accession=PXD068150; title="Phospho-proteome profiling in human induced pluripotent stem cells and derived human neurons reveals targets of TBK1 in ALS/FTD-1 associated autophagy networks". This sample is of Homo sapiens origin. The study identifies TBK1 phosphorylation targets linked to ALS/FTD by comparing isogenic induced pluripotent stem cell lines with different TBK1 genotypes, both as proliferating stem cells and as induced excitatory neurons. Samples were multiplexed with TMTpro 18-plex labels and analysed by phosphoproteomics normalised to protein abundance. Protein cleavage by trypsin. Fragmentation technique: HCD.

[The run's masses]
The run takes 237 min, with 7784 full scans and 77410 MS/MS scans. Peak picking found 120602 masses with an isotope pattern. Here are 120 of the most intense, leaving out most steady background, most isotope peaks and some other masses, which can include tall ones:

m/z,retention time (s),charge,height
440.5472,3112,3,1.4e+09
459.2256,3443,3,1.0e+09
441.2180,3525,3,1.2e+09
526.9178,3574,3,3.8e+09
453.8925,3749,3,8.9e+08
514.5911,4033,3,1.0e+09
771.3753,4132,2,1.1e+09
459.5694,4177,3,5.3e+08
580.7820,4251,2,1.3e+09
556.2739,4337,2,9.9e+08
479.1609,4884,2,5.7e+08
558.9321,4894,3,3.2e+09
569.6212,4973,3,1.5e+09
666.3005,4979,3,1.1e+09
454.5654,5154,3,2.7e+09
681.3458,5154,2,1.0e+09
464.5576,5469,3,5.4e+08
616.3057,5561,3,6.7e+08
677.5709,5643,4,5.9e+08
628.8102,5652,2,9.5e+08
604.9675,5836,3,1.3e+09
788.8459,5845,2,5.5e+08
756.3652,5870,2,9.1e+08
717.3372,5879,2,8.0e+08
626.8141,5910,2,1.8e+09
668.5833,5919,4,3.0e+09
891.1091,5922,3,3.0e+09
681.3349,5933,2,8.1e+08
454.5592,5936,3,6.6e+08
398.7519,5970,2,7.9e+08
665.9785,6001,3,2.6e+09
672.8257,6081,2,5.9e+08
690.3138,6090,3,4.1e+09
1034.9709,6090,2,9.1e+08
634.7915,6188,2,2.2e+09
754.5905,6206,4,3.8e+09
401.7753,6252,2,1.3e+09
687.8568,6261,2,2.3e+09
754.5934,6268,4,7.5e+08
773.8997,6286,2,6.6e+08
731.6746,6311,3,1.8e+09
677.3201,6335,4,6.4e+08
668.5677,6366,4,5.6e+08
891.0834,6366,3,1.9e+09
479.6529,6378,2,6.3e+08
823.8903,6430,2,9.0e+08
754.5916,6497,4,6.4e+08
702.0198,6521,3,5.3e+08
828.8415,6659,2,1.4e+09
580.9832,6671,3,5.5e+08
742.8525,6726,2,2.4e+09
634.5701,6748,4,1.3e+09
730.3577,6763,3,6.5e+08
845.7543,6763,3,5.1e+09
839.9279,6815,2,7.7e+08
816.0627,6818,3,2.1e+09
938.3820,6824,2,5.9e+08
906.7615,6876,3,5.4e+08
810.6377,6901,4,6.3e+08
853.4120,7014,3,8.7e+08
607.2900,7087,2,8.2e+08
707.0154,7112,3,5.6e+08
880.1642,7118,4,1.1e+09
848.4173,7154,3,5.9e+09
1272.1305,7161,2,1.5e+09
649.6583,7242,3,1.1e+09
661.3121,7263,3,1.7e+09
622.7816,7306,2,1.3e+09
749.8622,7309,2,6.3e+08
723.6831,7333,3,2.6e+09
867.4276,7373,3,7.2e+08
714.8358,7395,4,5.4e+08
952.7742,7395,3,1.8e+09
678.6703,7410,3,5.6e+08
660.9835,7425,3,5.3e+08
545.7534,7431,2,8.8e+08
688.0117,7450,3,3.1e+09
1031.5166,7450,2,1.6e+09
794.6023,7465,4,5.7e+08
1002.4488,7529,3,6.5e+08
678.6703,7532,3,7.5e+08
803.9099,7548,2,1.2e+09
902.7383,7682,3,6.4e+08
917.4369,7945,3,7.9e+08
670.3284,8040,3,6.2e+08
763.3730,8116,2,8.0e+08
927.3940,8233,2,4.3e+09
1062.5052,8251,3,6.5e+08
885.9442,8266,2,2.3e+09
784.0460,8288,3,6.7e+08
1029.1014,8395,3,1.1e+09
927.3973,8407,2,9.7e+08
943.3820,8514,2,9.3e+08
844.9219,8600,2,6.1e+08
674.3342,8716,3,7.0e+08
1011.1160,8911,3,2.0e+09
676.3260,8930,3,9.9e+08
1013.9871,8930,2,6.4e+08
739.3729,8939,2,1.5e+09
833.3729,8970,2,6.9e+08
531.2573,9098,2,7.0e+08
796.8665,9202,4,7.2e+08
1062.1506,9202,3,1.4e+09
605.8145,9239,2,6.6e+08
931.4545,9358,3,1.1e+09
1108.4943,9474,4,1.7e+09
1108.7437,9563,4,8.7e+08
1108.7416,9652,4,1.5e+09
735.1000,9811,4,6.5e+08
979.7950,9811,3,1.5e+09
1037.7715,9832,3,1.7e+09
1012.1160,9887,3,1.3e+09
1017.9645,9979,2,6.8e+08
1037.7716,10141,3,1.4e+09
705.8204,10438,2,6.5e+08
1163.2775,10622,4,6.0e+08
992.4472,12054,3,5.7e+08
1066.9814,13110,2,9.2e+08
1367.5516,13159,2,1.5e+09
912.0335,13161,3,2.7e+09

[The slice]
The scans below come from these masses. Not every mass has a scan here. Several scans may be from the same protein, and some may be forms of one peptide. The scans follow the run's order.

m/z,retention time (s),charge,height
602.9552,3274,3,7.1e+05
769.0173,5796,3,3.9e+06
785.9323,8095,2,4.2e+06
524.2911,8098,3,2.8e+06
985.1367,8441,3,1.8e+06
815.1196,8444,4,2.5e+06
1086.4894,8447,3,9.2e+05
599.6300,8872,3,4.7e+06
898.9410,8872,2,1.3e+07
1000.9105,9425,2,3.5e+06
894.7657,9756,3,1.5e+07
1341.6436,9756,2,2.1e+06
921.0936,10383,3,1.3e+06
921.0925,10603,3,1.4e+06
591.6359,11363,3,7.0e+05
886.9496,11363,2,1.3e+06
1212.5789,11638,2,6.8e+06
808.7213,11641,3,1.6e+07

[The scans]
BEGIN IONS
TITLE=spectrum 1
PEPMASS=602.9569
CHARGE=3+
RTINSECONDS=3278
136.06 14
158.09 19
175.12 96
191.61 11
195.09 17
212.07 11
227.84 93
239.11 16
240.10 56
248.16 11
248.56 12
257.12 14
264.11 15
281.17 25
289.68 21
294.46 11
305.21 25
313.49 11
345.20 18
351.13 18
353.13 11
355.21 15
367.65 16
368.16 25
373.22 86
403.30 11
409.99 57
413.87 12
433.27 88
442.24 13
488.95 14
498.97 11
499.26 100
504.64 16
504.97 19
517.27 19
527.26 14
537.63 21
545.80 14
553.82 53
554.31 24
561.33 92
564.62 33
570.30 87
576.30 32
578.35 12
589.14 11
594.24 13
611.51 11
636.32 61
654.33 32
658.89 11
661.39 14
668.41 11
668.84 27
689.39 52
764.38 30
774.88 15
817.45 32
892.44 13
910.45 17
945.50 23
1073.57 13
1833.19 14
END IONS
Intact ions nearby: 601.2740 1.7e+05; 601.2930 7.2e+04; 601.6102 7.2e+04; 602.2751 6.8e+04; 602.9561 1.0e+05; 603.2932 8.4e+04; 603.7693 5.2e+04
Matches: {"(tmtpro)-QQQQQQHGS(ph)PTR": "99%"}
Source protein: Protein FAM117B (FAM117B, Q6P1L5)
Marked peaks:
- 158.09: y1-NH3
- 175.12: y1
- 195.09: int. HG
- 257.12: int. QQ
- 305.21: tag ion
- 355.21: y3-H2O
- 367.65: y6 2+
- 373.22: y3
- 433.27: b1
- 442.24: y4-H3PO4
- 499.26: y5-H3PO4
- 561.33: b2
- 570.30: precursor-H3PO4 3+
- 636.32: y6-H3PO4
- 661.39: a3
- 668.84: b9-H3PO4 2+
- 689.39: b3
- 764.38: y7-H3PO4
- 817.45: b4
- 892.44: y8-H3PO4
- 945.50: b5
- 1073.57: b6

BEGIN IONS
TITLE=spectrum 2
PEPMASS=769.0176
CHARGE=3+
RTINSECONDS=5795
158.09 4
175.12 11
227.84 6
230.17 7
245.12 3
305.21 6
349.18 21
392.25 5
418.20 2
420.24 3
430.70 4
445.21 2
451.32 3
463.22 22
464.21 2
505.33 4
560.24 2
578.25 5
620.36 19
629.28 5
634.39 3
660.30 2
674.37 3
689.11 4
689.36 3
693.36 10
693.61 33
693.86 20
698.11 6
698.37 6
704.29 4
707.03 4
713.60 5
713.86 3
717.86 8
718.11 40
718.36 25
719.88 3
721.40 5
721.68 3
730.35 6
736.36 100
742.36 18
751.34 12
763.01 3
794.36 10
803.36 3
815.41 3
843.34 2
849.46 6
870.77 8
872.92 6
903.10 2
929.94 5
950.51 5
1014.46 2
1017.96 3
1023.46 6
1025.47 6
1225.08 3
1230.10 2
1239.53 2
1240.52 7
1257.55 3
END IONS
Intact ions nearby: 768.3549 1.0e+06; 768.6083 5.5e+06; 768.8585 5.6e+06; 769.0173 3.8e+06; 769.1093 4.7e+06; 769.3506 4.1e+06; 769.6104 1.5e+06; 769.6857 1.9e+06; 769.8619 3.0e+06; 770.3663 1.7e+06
Matches: {"(tmtpro)-SIDTQTPGGADRGS(ph)N(deam)NSSR": "80%", "(tmtpro)-SIDTQTPGGADRGS(ph)NN(deam)SSR": "10%"}
Source protein: Protein FAM117B (FAM117B, Q6P1L5)
Marked peaks, taking the likeliest candidate:
- 158.09: y1-NH3
- 175.12: y1
- 245.12: y2-NH3
- 305.21: tag ion
- 349.18: y3
- 392.25: b1
- 430.70: y8-H3PO4 2+
- 445.21: y4-H2O
- 463.22: y4
- 505.33: b2
- 560.24: y5-H2O
- 578.25: y5
- 620.36: b3
- 629.28: y13-H3PO4 2+
- 704.29: y7-H3PO4
- 721.40: b4
- 736.36: precursor-H3PO4 3+
- 763.01: precursor-H2O 3+
- 794.36: y16-H3PO4 2+
- 815.41: b14-H3PO4 2+
- 843.34: y16 2+
- 849.46: b5
- 872.92: b15-H3PO4 2+
- 929.94: b16-H3PO4 2+
- 950.51: b6
- 1257.55: y13-H3PO4

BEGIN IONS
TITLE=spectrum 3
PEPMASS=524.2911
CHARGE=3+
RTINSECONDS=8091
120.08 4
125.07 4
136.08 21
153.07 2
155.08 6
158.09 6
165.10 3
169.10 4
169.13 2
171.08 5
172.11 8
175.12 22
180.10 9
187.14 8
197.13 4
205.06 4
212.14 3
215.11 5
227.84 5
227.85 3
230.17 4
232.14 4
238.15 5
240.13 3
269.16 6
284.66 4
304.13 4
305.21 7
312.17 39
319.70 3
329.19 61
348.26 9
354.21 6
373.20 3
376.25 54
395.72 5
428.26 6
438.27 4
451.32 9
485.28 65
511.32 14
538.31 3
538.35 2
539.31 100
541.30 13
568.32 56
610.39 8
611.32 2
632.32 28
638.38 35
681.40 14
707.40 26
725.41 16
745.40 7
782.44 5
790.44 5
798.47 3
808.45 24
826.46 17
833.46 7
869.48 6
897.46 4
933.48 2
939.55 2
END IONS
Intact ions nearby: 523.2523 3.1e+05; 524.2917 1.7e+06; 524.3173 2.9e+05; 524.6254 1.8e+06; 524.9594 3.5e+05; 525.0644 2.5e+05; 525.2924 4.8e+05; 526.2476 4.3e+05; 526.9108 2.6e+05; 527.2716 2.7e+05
Matches: {"(tmtpro)-AYVSTLM(ox)GVPGR": "99%"}
Source protein: Eukaryotic translation initiation factor 3 subunit F (EIF3F, O00303)
Marked peaks:
- 136.08: immonium Y
- 155.08: int. PG
- 158.09: y1-NH3
- 165.10: y3 2+
- 169.13: int. VP-CO
- 175.12: y1
- 197.13: int. VP
- 205.06: int. M(ox)G
- 215.11: y2-NH3
- 232.14: y2
- 304.13: int. M(ox)GV
- 305.21: tag ion
- 312.17: y3-NH3
- 329.19: y3
- 348.26: a1
- 373.20: y7 2+
- 376.25: b1
- 428.26: y4
- 485.28: y5
- 511.32: a2
- 539.31: b2
- 568.32: y6-CH4SO
- 610.39: a3
- 632.32: y6
- 638.38: b3
- 681.40: y7-CH4SO
- 707.40: b4-H2O
- 725.41: b4
- 745.40: y7
- 782.44: y8-CH4SO
- 798.47: a5
- 808.45: b5-H2O
- 826.46: b5
- 869.48: y9-CH4SO
- 933.48: y9
- 939.55: b6

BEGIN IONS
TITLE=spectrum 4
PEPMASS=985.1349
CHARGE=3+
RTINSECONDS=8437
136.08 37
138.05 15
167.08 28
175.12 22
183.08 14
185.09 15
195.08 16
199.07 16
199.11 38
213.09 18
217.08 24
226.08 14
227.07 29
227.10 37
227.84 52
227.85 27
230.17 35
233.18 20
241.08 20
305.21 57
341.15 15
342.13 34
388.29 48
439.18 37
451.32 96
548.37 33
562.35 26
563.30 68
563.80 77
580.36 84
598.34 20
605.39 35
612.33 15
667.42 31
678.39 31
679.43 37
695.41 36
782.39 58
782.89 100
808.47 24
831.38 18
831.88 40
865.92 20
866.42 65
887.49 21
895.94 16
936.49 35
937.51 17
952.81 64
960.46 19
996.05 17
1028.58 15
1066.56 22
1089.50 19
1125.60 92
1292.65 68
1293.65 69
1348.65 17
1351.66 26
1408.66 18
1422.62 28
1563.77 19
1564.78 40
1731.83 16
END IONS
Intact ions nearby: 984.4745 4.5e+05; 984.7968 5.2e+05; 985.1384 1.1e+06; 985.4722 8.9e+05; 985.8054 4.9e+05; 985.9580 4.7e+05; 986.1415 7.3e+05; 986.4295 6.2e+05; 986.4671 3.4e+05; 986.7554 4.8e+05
Matches: {"(tmtpro)-RAYPTYS(ph)PPEDPEEEEVEK(tmtpro)": "95%"}
Source protein: APC membrane recruitment protein 1 (AMER1, Q5JTC6)
Marked peaks:
- 136.08: immonium Y
- 305.21: tag ion
- 342.13: int. PED
- 439.18: int. PPED
- 451.32: y1
- 562.35: y2-H2O
- 563.30: b7-H3PO4 2+
- 563.80: b7-H3PO4 2+ isotope
- 580.36: y2
- 667.42: a3
- 678.39: b3-NH3
- 679.43: y3
- 695.41: b3
- 782.39: b11-H3PO4 2+
- 782.89: b11-H3PO4 2+ isotope
- 808.47: y4
- 831.38: b11 2+
- 865.92: y12 2+
- 937.51: y5
- 1066.56: y6
- 1125.60: b7-H3PO4
- 1292.65: y8
- 1293.65: y8 isotope
- 1563.77: b11-H3PO4

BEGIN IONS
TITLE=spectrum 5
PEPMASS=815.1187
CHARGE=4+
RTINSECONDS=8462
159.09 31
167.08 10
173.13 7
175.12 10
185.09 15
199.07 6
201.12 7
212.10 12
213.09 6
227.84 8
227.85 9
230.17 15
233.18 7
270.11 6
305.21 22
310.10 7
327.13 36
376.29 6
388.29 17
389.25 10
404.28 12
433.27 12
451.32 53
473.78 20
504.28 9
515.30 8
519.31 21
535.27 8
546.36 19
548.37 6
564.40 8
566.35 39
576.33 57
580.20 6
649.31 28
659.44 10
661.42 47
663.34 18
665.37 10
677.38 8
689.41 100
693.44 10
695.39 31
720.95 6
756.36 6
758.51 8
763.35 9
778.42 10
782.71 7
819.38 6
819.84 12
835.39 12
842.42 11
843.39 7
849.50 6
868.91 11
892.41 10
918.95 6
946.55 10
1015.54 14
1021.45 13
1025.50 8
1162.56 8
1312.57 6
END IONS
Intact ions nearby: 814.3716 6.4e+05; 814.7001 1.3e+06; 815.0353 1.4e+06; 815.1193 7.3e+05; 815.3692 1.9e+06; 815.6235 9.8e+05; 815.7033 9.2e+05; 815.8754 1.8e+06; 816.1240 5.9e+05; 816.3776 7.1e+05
Matches: {"(tmtpro)-DDNWGETTTVVTGTSEHS(ph)ISHDDLTR": "90%"}
Source protein: Vang-like protein 2 (VANGL2, Q9ULK5)
Marked peaks:
- 159.09: immonium W
- 175.12: y1
- 305.21: tag ion
- 389.25: y3
- 504.28: y4
- 535.27: b2
- 649.31: b3
- 756.36: y6
- 819.38: y15-H3PO4 2+
- 835.39: b4
- 843.39: y7
- 868.91: y16-H3PO4 2+
- 892.41: b5
- 1021.45: b6
- 1025.50: y9-H3PO4
- 1162.56: y10-H3PO4

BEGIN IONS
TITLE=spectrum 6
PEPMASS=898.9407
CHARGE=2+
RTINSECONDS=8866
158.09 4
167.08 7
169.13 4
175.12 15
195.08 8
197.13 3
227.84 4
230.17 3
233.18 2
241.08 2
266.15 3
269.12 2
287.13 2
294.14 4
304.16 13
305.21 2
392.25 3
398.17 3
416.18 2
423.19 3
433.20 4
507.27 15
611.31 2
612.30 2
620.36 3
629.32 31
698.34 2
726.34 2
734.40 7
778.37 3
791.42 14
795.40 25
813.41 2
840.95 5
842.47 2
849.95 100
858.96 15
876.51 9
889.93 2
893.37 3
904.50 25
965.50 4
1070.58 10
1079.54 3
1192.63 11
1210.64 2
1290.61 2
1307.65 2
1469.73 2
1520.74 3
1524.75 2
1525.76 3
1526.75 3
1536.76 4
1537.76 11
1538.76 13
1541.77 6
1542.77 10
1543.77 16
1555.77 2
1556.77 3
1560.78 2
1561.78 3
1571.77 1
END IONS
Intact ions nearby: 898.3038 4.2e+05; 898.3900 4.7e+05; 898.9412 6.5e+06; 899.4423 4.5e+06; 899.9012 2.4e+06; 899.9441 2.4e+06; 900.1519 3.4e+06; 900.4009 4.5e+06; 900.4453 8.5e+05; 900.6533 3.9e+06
Matches: {"(tmtpro)-SDLNGLPS(ph)PVEER": "99%"}
Source protein: Histone-lysine N-methyltransferase SETD5 (SETD5, Q9C0A6)
Marked peaks:
- 158.09: y1-NH3
- 169.13: int. PV-CO
- 175.12: y1
- 197.13: int. PV
- 287.13: y2-NH3
- 304.16: y2
- 305.21: tag ion
- 392.25: b1
- 416.18: y3-NH3
- 433.20: y3
- 507.27: b2
- 611.31: y5-H2O
- 612.30: y5-NH3
- 620.36: b3
- 629.32: y5
- 698.34: y6-H3PO4
- 734.40: b4
- 791.42: b5
- 795.40: y7-H3PO4
- 849.95: precursor-H3PO4 2+
- 876.51: a6
- 889.93: precursor-H2O 2+
- 893.37: y7
- 904.50: b6
- 965.50: y9-H3PO4
- 1070.58: b8-H3PO4
- 1079.54: y10-H3PO4
- 1192.63: y11-H3PO4
- 1290.61: y11
- 1307.65: y12-H3PO4

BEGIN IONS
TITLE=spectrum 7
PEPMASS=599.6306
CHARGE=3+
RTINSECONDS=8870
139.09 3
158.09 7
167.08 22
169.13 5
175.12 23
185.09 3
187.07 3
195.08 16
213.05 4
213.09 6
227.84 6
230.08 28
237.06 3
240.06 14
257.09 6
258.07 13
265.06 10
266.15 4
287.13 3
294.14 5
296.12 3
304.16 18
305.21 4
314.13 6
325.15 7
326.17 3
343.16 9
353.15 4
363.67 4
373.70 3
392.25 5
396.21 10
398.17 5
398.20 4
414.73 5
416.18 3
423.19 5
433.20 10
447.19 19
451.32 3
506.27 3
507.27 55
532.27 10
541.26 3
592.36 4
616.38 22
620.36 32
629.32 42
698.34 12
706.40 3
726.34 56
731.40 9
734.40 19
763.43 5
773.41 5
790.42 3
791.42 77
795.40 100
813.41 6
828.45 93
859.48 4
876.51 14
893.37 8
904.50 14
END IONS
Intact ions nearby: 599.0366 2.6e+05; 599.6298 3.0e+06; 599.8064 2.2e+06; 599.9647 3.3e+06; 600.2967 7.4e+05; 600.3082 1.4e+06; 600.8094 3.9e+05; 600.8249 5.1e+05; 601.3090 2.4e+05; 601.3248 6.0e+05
Same neutral mass as scan 6, at another charge and at about the same time. Shared peaks include scan 6's b4, b5, b6, y1, y2, y3, y5 and y7.
Matches: {"(tmtpro)-SDLNGLPS(ph)PVEER": "99%"}
Source protein: Histone-lysine N-methyltransferase SETD5 (SETD5, Q9C0A6)
Marked peaks:
- 158.09: y1-NH3
- 175.12: y1
- 237.06: int. PS(ph)-CO
- 265.06: int. PS(ph)
- 287.13: y2-NH3
- 304.16: y2
- 305.21: tag ion
- 326.17: int. PVE
- 343.16: int. DLN
- 392.25: b1
- 398.20: y7-H3PO4 2+
- 416.18: y3-NH3
- 433.20: y3
- 447.19: y7 2+
- 507.27: b2
- 532.27: y4
- 592.36: a3
- 620.36: b3
- 629.32: y5
- 698.34: y6-H3PO4
- 706.40: a4
- 734.40: b4
- 763.43: a5
- 773.41: b5-H2O
- 791.42: b5
- 795.40: y7-H3PO4
- 876.51: a6
- 893.37: y7
- 904.50: b6

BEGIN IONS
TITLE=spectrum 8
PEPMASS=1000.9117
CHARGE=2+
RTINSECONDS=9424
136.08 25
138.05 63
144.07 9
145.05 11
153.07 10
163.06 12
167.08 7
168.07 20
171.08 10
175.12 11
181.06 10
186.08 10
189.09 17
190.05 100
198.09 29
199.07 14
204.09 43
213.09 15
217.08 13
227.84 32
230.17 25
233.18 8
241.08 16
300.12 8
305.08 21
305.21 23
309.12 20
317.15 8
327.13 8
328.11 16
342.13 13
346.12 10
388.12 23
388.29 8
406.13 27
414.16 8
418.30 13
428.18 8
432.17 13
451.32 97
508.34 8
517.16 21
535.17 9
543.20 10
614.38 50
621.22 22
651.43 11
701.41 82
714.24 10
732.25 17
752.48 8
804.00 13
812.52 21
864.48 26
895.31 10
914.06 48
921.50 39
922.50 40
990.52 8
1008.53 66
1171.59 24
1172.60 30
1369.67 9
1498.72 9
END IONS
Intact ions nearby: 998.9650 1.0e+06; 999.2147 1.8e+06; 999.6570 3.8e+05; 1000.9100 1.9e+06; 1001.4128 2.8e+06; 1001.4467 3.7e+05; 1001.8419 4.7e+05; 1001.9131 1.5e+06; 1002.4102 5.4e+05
Matches: {"(ac)-M(ox)DTES(ph)QYSGYSYK(tmtpro)": "99%"}
Source protein: Vang-like protein 2 (VANGL2, Q9ULK5)
Marked peaks:
- 136.08: immonium Y
- 189.09: int. DT-CO
- 190.05: b1
- 199.07: int. DT-H2O
- 217.08: int. DT
- 241.08: b2-CH4SO
- 305.08: b2
- 305.21: tag ion
- 328.11: int. DTE-H2O
- 342.13: b3-CH4SO
- 346.12: int. DTE
- 388.12: b3-H2O
- 406.13: b3
- 451.32: y1
- 517.16: b4-H2O
- 535.17: b4
- 614.38: y2
- 701.41: y3
- 732.25: b6-H3PO4
- 864.48: y4
- 895.31: b7-H3PO4
- 921.50: y5
- 922.50: y5 isotope
- 990.52: y6-H2O
- 1008.53: y6
- 1171.59: y7
- 1172.60: y7 isotope

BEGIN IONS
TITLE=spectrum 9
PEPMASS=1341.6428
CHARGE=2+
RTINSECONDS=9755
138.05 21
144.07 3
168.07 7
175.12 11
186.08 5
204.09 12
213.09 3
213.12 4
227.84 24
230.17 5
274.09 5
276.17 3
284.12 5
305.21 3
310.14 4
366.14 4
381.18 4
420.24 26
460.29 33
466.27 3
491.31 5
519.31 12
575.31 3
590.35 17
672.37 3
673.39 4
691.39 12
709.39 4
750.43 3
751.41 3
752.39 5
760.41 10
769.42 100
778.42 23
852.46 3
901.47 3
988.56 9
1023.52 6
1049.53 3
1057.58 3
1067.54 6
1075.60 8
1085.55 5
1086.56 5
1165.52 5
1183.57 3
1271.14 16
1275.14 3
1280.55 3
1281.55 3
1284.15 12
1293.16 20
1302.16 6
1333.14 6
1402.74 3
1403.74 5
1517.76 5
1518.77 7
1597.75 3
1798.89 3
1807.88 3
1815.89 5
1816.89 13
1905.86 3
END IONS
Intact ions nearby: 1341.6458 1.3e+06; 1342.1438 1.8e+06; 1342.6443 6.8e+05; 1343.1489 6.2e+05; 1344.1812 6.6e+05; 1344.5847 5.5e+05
Matches: {"(tmtpro)-DVATSPISPTEN(deam)NT(ph)TPPDALTR": "90%"}
Source protein: Serine/threonine-protein kinase PAK 1 (PAK1, Q13153)
Marked peaks:
- 175.12: y1
- 213.09: int. PD
- 276.17: y2
- 284.12: int. PDA
- 305.21: tag ion
- 310.14: int. PPD
- 381.18: int. PPDA
- 420.24: b1
- 460.29: y4
- 491.31: a2
- 519.31: b2
- 575.31: y5
- 590.35: b3
- 672.37: y6
- 673.39: b4-H2O
- 691.39: b4
- 750.43: a5
- 751.41: y7-H2O
- 752.39: y7-NH3
- 760.41: b5-H2O
- 769.42: y7
- 778.42: b5
- 852.46: y8-H2O
- 988.56: b7
- 1057.58: b8-H2O
- 1067.54: y10-H3PO4
- 1075.60: b8
- 1165.52: y10
- 1280.55: y11
- 1281.55: y11 isotope
- 1333.14: precursor-NH3 2+
- 1402.74: b11
- 1403.74: b11 isotope
- 1517.76: b12
- 1518.77: b12 isotope
- 1815.89: b15-H3PO4

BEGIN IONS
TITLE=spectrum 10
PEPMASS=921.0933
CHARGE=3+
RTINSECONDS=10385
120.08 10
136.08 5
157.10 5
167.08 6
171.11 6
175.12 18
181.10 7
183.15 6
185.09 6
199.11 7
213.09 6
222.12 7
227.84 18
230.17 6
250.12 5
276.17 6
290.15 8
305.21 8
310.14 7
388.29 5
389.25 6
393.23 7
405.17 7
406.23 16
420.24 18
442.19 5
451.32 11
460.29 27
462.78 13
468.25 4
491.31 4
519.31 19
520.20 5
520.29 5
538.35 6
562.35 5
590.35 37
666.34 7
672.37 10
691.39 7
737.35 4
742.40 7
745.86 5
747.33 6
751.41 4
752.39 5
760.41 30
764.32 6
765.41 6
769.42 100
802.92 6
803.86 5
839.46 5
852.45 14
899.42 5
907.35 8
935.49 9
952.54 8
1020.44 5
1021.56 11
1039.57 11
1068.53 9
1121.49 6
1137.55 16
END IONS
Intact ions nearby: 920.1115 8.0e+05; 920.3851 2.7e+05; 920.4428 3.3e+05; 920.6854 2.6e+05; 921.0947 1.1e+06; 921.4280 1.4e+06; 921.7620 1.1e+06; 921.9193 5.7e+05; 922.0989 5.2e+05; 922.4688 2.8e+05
Against scan 9, this peptide measures about 78.99 Da heavier. Recurring here: scan 9's b2, b3, b4, y1, y2, y4, y6 and y7.
Matches: {"(tmtpro)-DVATS(ph)PISPTENNTT(ph)PPDALTR": "75%", "(tmtpro)-DVATS(ph)PIS(ph)PTENNTTPPDALTR": "15%"}
Source protein: Serine/threonine-protein kinase PAK 1 (PAK1, Q13153)
Marked peaks, taking the likeliest candidate:
- 157.10: int. SP-CO
- 167.08: int. SP-H2O
- 171.11: int. VA
- 175.12: y1
- 181.10: int. PT-H2O
- 185.09: int. SP
- 199.11: int. PT
- 213.09: int. PD
- 276.17: y2
- 305.21: tag ion
- 310.14: int. PPD
- 389.25: y3
- 420.24: b1
- 442.19: int. PTEN
- 460.29: y4
- 491.31: a2
- 519.31: b2
- 562.35: a3
- 590.35: b3
- 672.37: y6
- 691.39: b4
- 751.41: y7-H2O
- 752.39: y7-NH3
- 760.41: b5-H3PO4
- 769.42: y7
- 803.86: y14 2+
- 852.45: y8-H3PO4
- 1068.53: b7
- 1137.55: b8-H2O

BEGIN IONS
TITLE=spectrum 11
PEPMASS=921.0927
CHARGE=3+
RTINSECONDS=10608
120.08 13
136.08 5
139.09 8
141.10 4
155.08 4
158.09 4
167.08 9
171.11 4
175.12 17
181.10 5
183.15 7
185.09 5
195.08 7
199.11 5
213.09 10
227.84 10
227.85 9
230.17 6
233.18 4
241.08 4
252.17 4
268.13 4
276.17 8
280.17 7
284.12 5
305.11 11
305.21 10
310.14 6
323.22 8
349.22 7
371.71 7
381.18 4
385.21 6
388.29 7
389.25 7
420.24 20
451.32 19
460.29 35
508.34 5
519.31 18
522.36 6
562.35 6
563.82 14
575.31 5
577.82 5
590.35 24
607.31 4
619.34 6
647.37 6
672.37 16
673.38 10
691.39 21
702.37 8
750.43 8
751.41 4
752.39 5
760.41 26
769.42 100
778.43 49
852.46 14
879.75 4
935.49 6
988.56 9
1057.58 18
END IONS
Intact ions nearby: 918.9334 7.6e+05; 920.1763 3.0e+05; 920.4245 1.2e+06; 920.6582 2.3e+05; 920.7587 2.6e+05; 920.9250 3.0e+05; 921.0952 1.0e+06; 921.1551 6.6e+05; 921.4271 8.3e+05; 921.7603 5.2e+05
Against scan 9, this peptide measures about 78.99 Da heavier. The peaks in common include scan 9's b5, b7, y1, y2, y4, y5, y6 and y7.
Matches: {"(tmtpro)-DVATSPIS(ph)PTENNTT(ph)PPDALTR": "90%"}
Source protein: Serine/threonine-protein kinase PAK 1 (PAK1, Q13153)
Marked peaks:
- 158.09: y1-NH3
- 167.08: int. SP-H2O
- 171.11: int. VA
- 175.12: y1
- 181.10: int. PT-H2O
- 185.09: int. SP
- 199.11: int. PT
- 213.09: int. PD
- 276.17: y2
- 284.12: int. PDA
- 305.21: tag ion
- 310.14: int. PPD
- 381.18: int. PPDA
- 385.21: y7 2+
- 389.25: y3
- 420.24: b1
- 460.29: y4
- 519.31: b2
- 562.35: a3
- 575.31: y5
- 590.35: b3
- 672.37: y6
- 673.38: b4-H2O
- 691.39: b4
- 750.43: a5
- 751.41: y7-H2O
- 752.39: y7-NH3
- 760.41: b5-H2O
- 769.42: y7
- 778.43: b5
- 852.46: y8-H3PO4
- 988.56: b7
- 1057.58: b8-H3PO4

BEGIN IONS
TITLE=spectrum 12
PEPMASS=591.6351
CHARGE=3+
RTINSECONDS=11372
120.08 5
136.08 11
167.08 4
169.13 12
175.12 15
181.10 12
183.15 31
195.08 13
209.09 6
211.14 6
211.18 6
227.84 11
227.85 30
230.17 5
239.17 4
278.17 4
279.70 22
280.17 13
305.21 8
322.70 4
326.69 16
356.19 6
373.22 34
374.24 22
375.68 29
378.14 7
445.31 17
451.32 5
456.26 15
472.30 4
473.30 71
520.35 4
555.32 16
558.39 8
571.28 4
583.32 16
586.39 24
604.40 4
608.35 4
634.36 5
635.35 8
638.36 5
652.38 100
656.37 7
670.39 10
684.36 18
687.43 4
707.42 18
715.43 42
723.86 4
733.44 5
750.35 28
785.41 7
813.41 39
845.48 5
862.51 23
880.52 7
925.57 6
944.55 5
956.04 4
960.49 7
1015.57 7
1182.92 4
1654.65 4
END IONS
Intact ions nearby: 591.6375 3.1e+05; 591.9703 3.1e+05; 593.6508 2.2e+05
Matches: {"(tmtpro)-S(ph)VIEPLPVT(ph)PTR": "99%"}
Source protein: Serine/threonine-protein kinase PAK 1 (PAK1, Q13153)
Marked peaks:
- 175.12: y1
- 183.15: int. PL-CO
- 211.14: int. PL
- 278.17: y5-H3PO4 2+
- 305.21: tag ion
- 326.69: y6-H3PO4 2+
- 356.19: y3-NH3
- 373.22: y3
- 375.68: y6 2+
- 378.14: int. PVT(ph)
- 456.26: y4-H3PO4
- 473.30: b2-H3PO4
- 555.32: y5-H3PO4
- 571.28: b2
- 586.39: b3-H3PO4
- 652.38: y6-H3PO4
- 656.37: a3
- 684.36: b3
- 715.43: b4-H3PO4
- 750.35: y6
- 785.41: a4
- 813.41: b4
- 862.51: y8-H3PO4
- 925.57: b6-H3PO4
- 960.49: y8

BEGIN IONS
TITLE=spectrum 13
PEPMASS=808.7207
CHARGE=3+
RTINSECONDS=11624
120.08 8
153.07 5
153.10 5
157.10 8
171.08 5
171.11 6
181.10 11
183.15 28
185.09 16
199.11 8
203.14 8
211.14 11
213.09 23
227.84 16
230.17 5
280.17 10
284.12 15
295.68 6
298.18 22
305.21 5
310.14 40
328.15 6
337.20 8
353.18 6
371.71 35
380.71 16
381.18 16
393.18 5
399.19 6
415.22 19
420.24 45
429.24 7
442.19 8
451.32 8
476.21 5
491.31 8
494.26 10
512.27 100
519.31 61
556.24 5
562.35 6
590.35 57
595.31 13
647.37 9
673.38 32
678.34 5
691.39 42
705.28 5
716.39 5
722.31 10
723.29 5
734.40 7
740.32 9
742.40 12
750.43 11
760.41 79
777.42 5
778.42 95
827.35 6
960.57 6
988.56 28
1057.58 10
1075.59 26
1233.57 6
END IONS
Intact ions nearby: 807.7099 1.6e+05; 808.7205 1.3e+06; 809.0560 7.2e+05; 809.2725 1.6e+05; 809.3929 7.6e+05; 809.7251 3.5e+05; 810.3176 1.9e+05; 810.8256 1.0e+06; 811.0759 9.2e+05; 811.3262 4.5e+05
Compared with scan 11, the neutral mass is about 337.12 Da lighter. Shared peaks include scan 11's b1, b2, b3, b4, b5 and b7.
Matches: {"(tmtpro)-DVATSPISPTENNTT(ph)PPDAL": "80%", "(tmtpro)-DVATSPISPT(ph)ENNTTPPDAL": "10%", "(tmtpro)-DVATSPISPTENNT(ph)TPPDAL": "5%"}
Source protein: Serine/threonine-protein kinase PAK 1 (PAK1, Q13153)
Marked peaks, taking the likeliest candidate:
- 157.10: int. SP-CO
- 171.11: int. VA
- 181.10: int. PT-H2O
- 183.15: int. PI-CO
- 185.09: int. SP
- 199.11: int. PT
- 203.14: y2
- 211.14: int. PI
- 213.09: int. PD
- 280.17: int. SPI-H2O
- 284.12: int. PDA
- 298.18: int. SPI
- 305.21: tag ion
- 310.14: int. PPD
- 328.15: int. PTE
- 381.18: int. PPDA
- 415.22: y4
- 420.24: b1
- 442.19: int. PTEN
- 491.31: a2
- 494.26: y5-H2O
- 512.27: y5
- 519.31: b2
- 556.24: int. PTENN
- 562.35: a3
- 590.35: b3
- 595.31: y6-H3PO4
- 673.38: b4-H2O
- 691.39: b4
- 750.43: a5
- 760.41: b5-H2O
- 778.42: b5
- 960.57: a7
- 988.56: b7
- 1057.58: b8-H2O
- 1075.59: b8

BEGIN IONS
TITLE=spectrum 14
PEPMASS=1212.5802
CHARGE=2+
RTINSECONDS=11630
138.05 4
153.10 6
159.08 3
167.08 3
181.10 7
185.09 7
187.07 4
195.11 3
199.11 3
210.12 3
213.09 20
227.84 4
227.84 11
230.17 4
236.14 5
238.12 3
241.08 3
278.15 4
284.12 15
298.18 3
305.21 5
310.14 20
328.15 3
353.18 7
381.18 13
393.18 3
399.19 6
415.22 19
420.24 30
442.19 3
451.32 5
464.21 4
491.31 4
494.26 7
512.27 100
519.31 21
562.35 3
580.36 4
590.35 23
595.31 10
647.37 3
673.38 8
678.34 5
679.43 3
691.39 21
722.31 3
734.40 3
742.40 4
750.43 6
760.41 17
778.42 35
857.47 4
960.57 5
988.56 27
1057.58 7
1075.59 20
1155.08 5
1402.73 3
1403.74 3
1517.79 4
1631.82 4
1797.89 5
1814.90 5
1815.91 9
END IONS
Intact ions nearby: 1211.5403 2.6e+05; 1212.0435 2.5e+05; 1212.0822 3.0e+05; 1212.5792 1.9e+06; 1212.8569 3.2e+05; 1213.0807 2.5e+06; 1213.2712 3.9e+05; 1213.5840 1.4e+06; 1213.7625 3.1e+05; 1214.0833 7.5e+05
Against scan 11, the neutral mass is about 337.11 Da lighter. Shared peaks include scan 11's b1, b2, b3, b4, b5 and b7.
Matches: {"(tmtpro)-DVATSPISPTENNTT(ph)PPDAL": "75%", "(tmtpro)-DVATSPISPTENNT(ph)TPPDAL": "25%"}
Source protein: Serine/threonine-protein kinase PAK 1 (PAK1, Q13153)
Marked peaks, taking the likeliest candidate:
- 159.08: int. DA-CO
- 167.08: int. SP-H2O
- 181.10: int. PT-H2O
- 185.09: int. SP
- 187.07: int. DA
- 195.11: int. PP
- 199.11: int. PT
- 213.09: int. PD
- 284.12: int. PDA
- 298.18: int. SPI
- 305.21: tag ion
- 310.14: int. PPD
- 328.15: int. PTE
- 381.18: int. PPDA
- 415.22: y4
- 420.24: b1
- 442.19: int. PTEN
- 491.31: a2
- 494.26: y5-H2O
- 512.27: y5
- 519.31: b2
- 562.35: a3
- 590.35: b3
- 595.31: y6-H3PO4
- 673.38: b4-H2O
- 691.39: b4
- 750.43: a5
- 760.41: b5-H2O
- 778.42: b5
- 857.47: b6-H2O
- 960.57: a7
- 988.56: b7
- 1057.58: b8-H2O
- 1075.59: b8
- 1402.73: b11
- 1403.74: b11 isotope
- 1814.90: b15-H3PO4
- 1815.91: b15-H3PO4 isotope

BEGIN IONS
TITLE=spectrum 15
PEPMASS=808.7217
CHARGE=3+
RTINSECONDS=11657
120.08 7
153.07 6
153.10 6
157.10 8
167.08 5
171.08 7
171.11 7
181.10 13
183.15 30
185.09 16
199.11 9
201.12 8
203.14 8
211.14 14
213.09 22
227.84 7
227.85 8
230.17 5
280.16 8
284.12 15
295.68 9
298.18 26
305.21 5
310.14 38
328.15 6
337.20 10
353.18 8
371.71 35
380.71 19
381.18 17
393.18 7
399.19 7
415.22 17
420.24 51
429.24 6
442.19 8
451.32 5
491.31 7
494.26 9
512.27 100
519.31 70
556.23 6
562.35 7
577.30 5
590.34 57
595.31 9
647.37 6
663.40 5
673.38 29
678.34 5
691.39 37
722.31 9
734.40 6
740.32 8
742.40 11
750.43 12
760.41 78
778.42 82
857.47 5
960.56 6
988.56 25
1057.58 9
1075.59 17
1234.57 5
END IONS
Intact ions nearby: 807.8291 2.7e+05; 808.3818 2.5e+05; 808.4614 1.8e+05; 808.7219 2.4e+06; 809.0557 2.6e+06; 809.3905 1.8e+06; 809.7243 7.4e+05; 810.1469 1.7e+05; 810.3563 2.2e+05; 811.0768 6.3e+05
Compared with scan 11, this peptide measures about 337.11 Da lighter. Recurring here: scan 11's b1, b2, b3, b4, b5 and b7.
Matches: {"(tmtpro)-DVATSPISPTENNTT(ph)PPDAL": "75%", "(tmtpro)-DVATSPISPT(ph)ENNTTPPDAL": "10%", "(tmtpro)-DVATSPISPTENNT(ph)TPPDAL": "10%"}
Source protein: Serine/threonine-protein kinase PAK 1 (PAK1, Q13153)
Marked peaks, taking the likeliest candidate:
- 157.10: int. SP-CO
- 167.08: int. SP-H2O
- 171.11: int. VA
- 181.10: int. PT-H2O
- 183.15: int. PI-CO
- 185.09: int. SP
- 199.11: int. PT
- 201.12: int. IS
- 203.14: y2
- 211.14: int. PI
- 213.09: int. PD
- 280.16: int. SPI-H2O
- 284.12: int. PDA
- 298.18: int. SPI
- 305.21: tag ion
- 310.14: int. PPD
- 328.15: int. PTE
- 381.18: int. PPDA
- 415.22: y4
- 420.24: b1
- 442.19: int. PTEN
- 491.31: a2
- 494.26: y5-H2O
- 512.27: y5
- 519.31: b2
- 556.23: int. PTENN
- 562.35: a3
- 590.34: b3
- 595.31: y6-H3PO4
- 663.40: a4
- 673.38: b4-H2O
- 691.39: b4
- 750.43: a5
- 760.41: b5-H2O
- 778.42: b5
- 857.47: b6-H2O
- 960.56: a7
- 988.56: b7
- 1057.58: b8-H2O
- 1075.59: b8

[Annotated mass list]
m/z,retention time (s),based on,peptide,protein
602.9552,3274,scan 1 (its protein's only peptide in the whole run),(tmtpro)-QQQQQQHGS(ph)PTR,FAM117B (rests on one peptide)
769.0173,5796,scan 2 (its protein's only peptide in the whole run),(tmtpro)-SIDTQTPGGADRGS(ph)N(deam)NSSR (uncertain),FAM117B (rests on one peptide)
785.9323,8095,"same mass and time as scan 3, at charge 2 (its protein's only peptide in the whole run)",(tmtpro)-AYVSTLM(ox)GVPGR,EIF3F (rests on one peptide)
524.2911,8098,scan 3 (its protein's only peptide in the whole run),(tmtpro)-AYVSTLM(ox)GVPGR,EIF3F (rests on one peptide)
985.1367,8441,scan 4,(tmtpro)-RAYPTYS(ph)PPEDPEEEEVEK(tmtpro),AMER1
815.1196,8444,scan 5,(tmtpro)-DDNWGETTTVVTGTSEHS(ph)ISHDDLTR,VANGL2
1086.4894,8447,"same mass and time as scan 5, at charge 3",(tmtpro)-DDNWGETTTVVTGTSEHS(ph)ISHDDLTR,VANGL2
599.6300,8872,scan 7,(tmtpro)-SDLNGLPS(ph)PVEER,SETD5
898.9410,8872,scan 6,(tmtpro)-SDLNGLPS(ph)PVEER,SETD5
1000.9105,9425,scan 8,(ac)-M(ox)DTES(ph)QYSGYSYK(tmtpro),VANGL2
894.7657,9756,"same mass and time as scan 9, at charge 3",(tmtpro)-DVATSPISPTEN(deam)NT(ph)TPPDALTR,PAK1
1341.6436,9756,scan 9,(tmtpro)-DVATSPISPTEN(deam)NT(ph)TPPDALTR,PAK1
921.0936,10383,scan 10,(tmtpro)-DVATS(ph)PISPTENNTT(ph)PPDALTR (site uncertain),PAK1
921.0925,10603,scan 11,(tmtpro)-DVATSPIS(ph)PTENNTT(ph)PPDALTR,PAK1
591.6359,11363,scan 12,(tmtpro)-S(ph)VIEPLPVT(ph)PTR,PAK1
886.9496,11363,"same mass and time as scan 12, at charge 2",(tmtpro)-S(ph)VIEPLPVT(ph)PTR,PAK1
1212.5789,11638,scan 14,(tmtpro)-DVATSPISPTENNTT(ph)PPDAL (site uncertain),PAK1
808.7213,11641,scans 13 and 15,(tmtpro)-DVATSPISPTENNTT(ph)PPDAL (site uncertain),PAK1

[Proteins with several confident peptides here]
- Scans 1 and 2: 2 peptides of Protein FAM117B (FAM117B, Q6P1L5). These scans cover residues 45-56 and 391-409 of its 589 residues.
- Scans 5 and 8: 2 peptides of Vang-like protein 2 (VANGL2, Q9ULK5). These scans cover residues 1-13 and 65-90 of its 521 residues.
- Scans 9, 10, 11, 12, 13, 14 and 15: 3 peptides of Serine/threonine-protein kinase PAK 1 (PAK1, Q13153). These scans cover residues 204-237 of its 545 residues.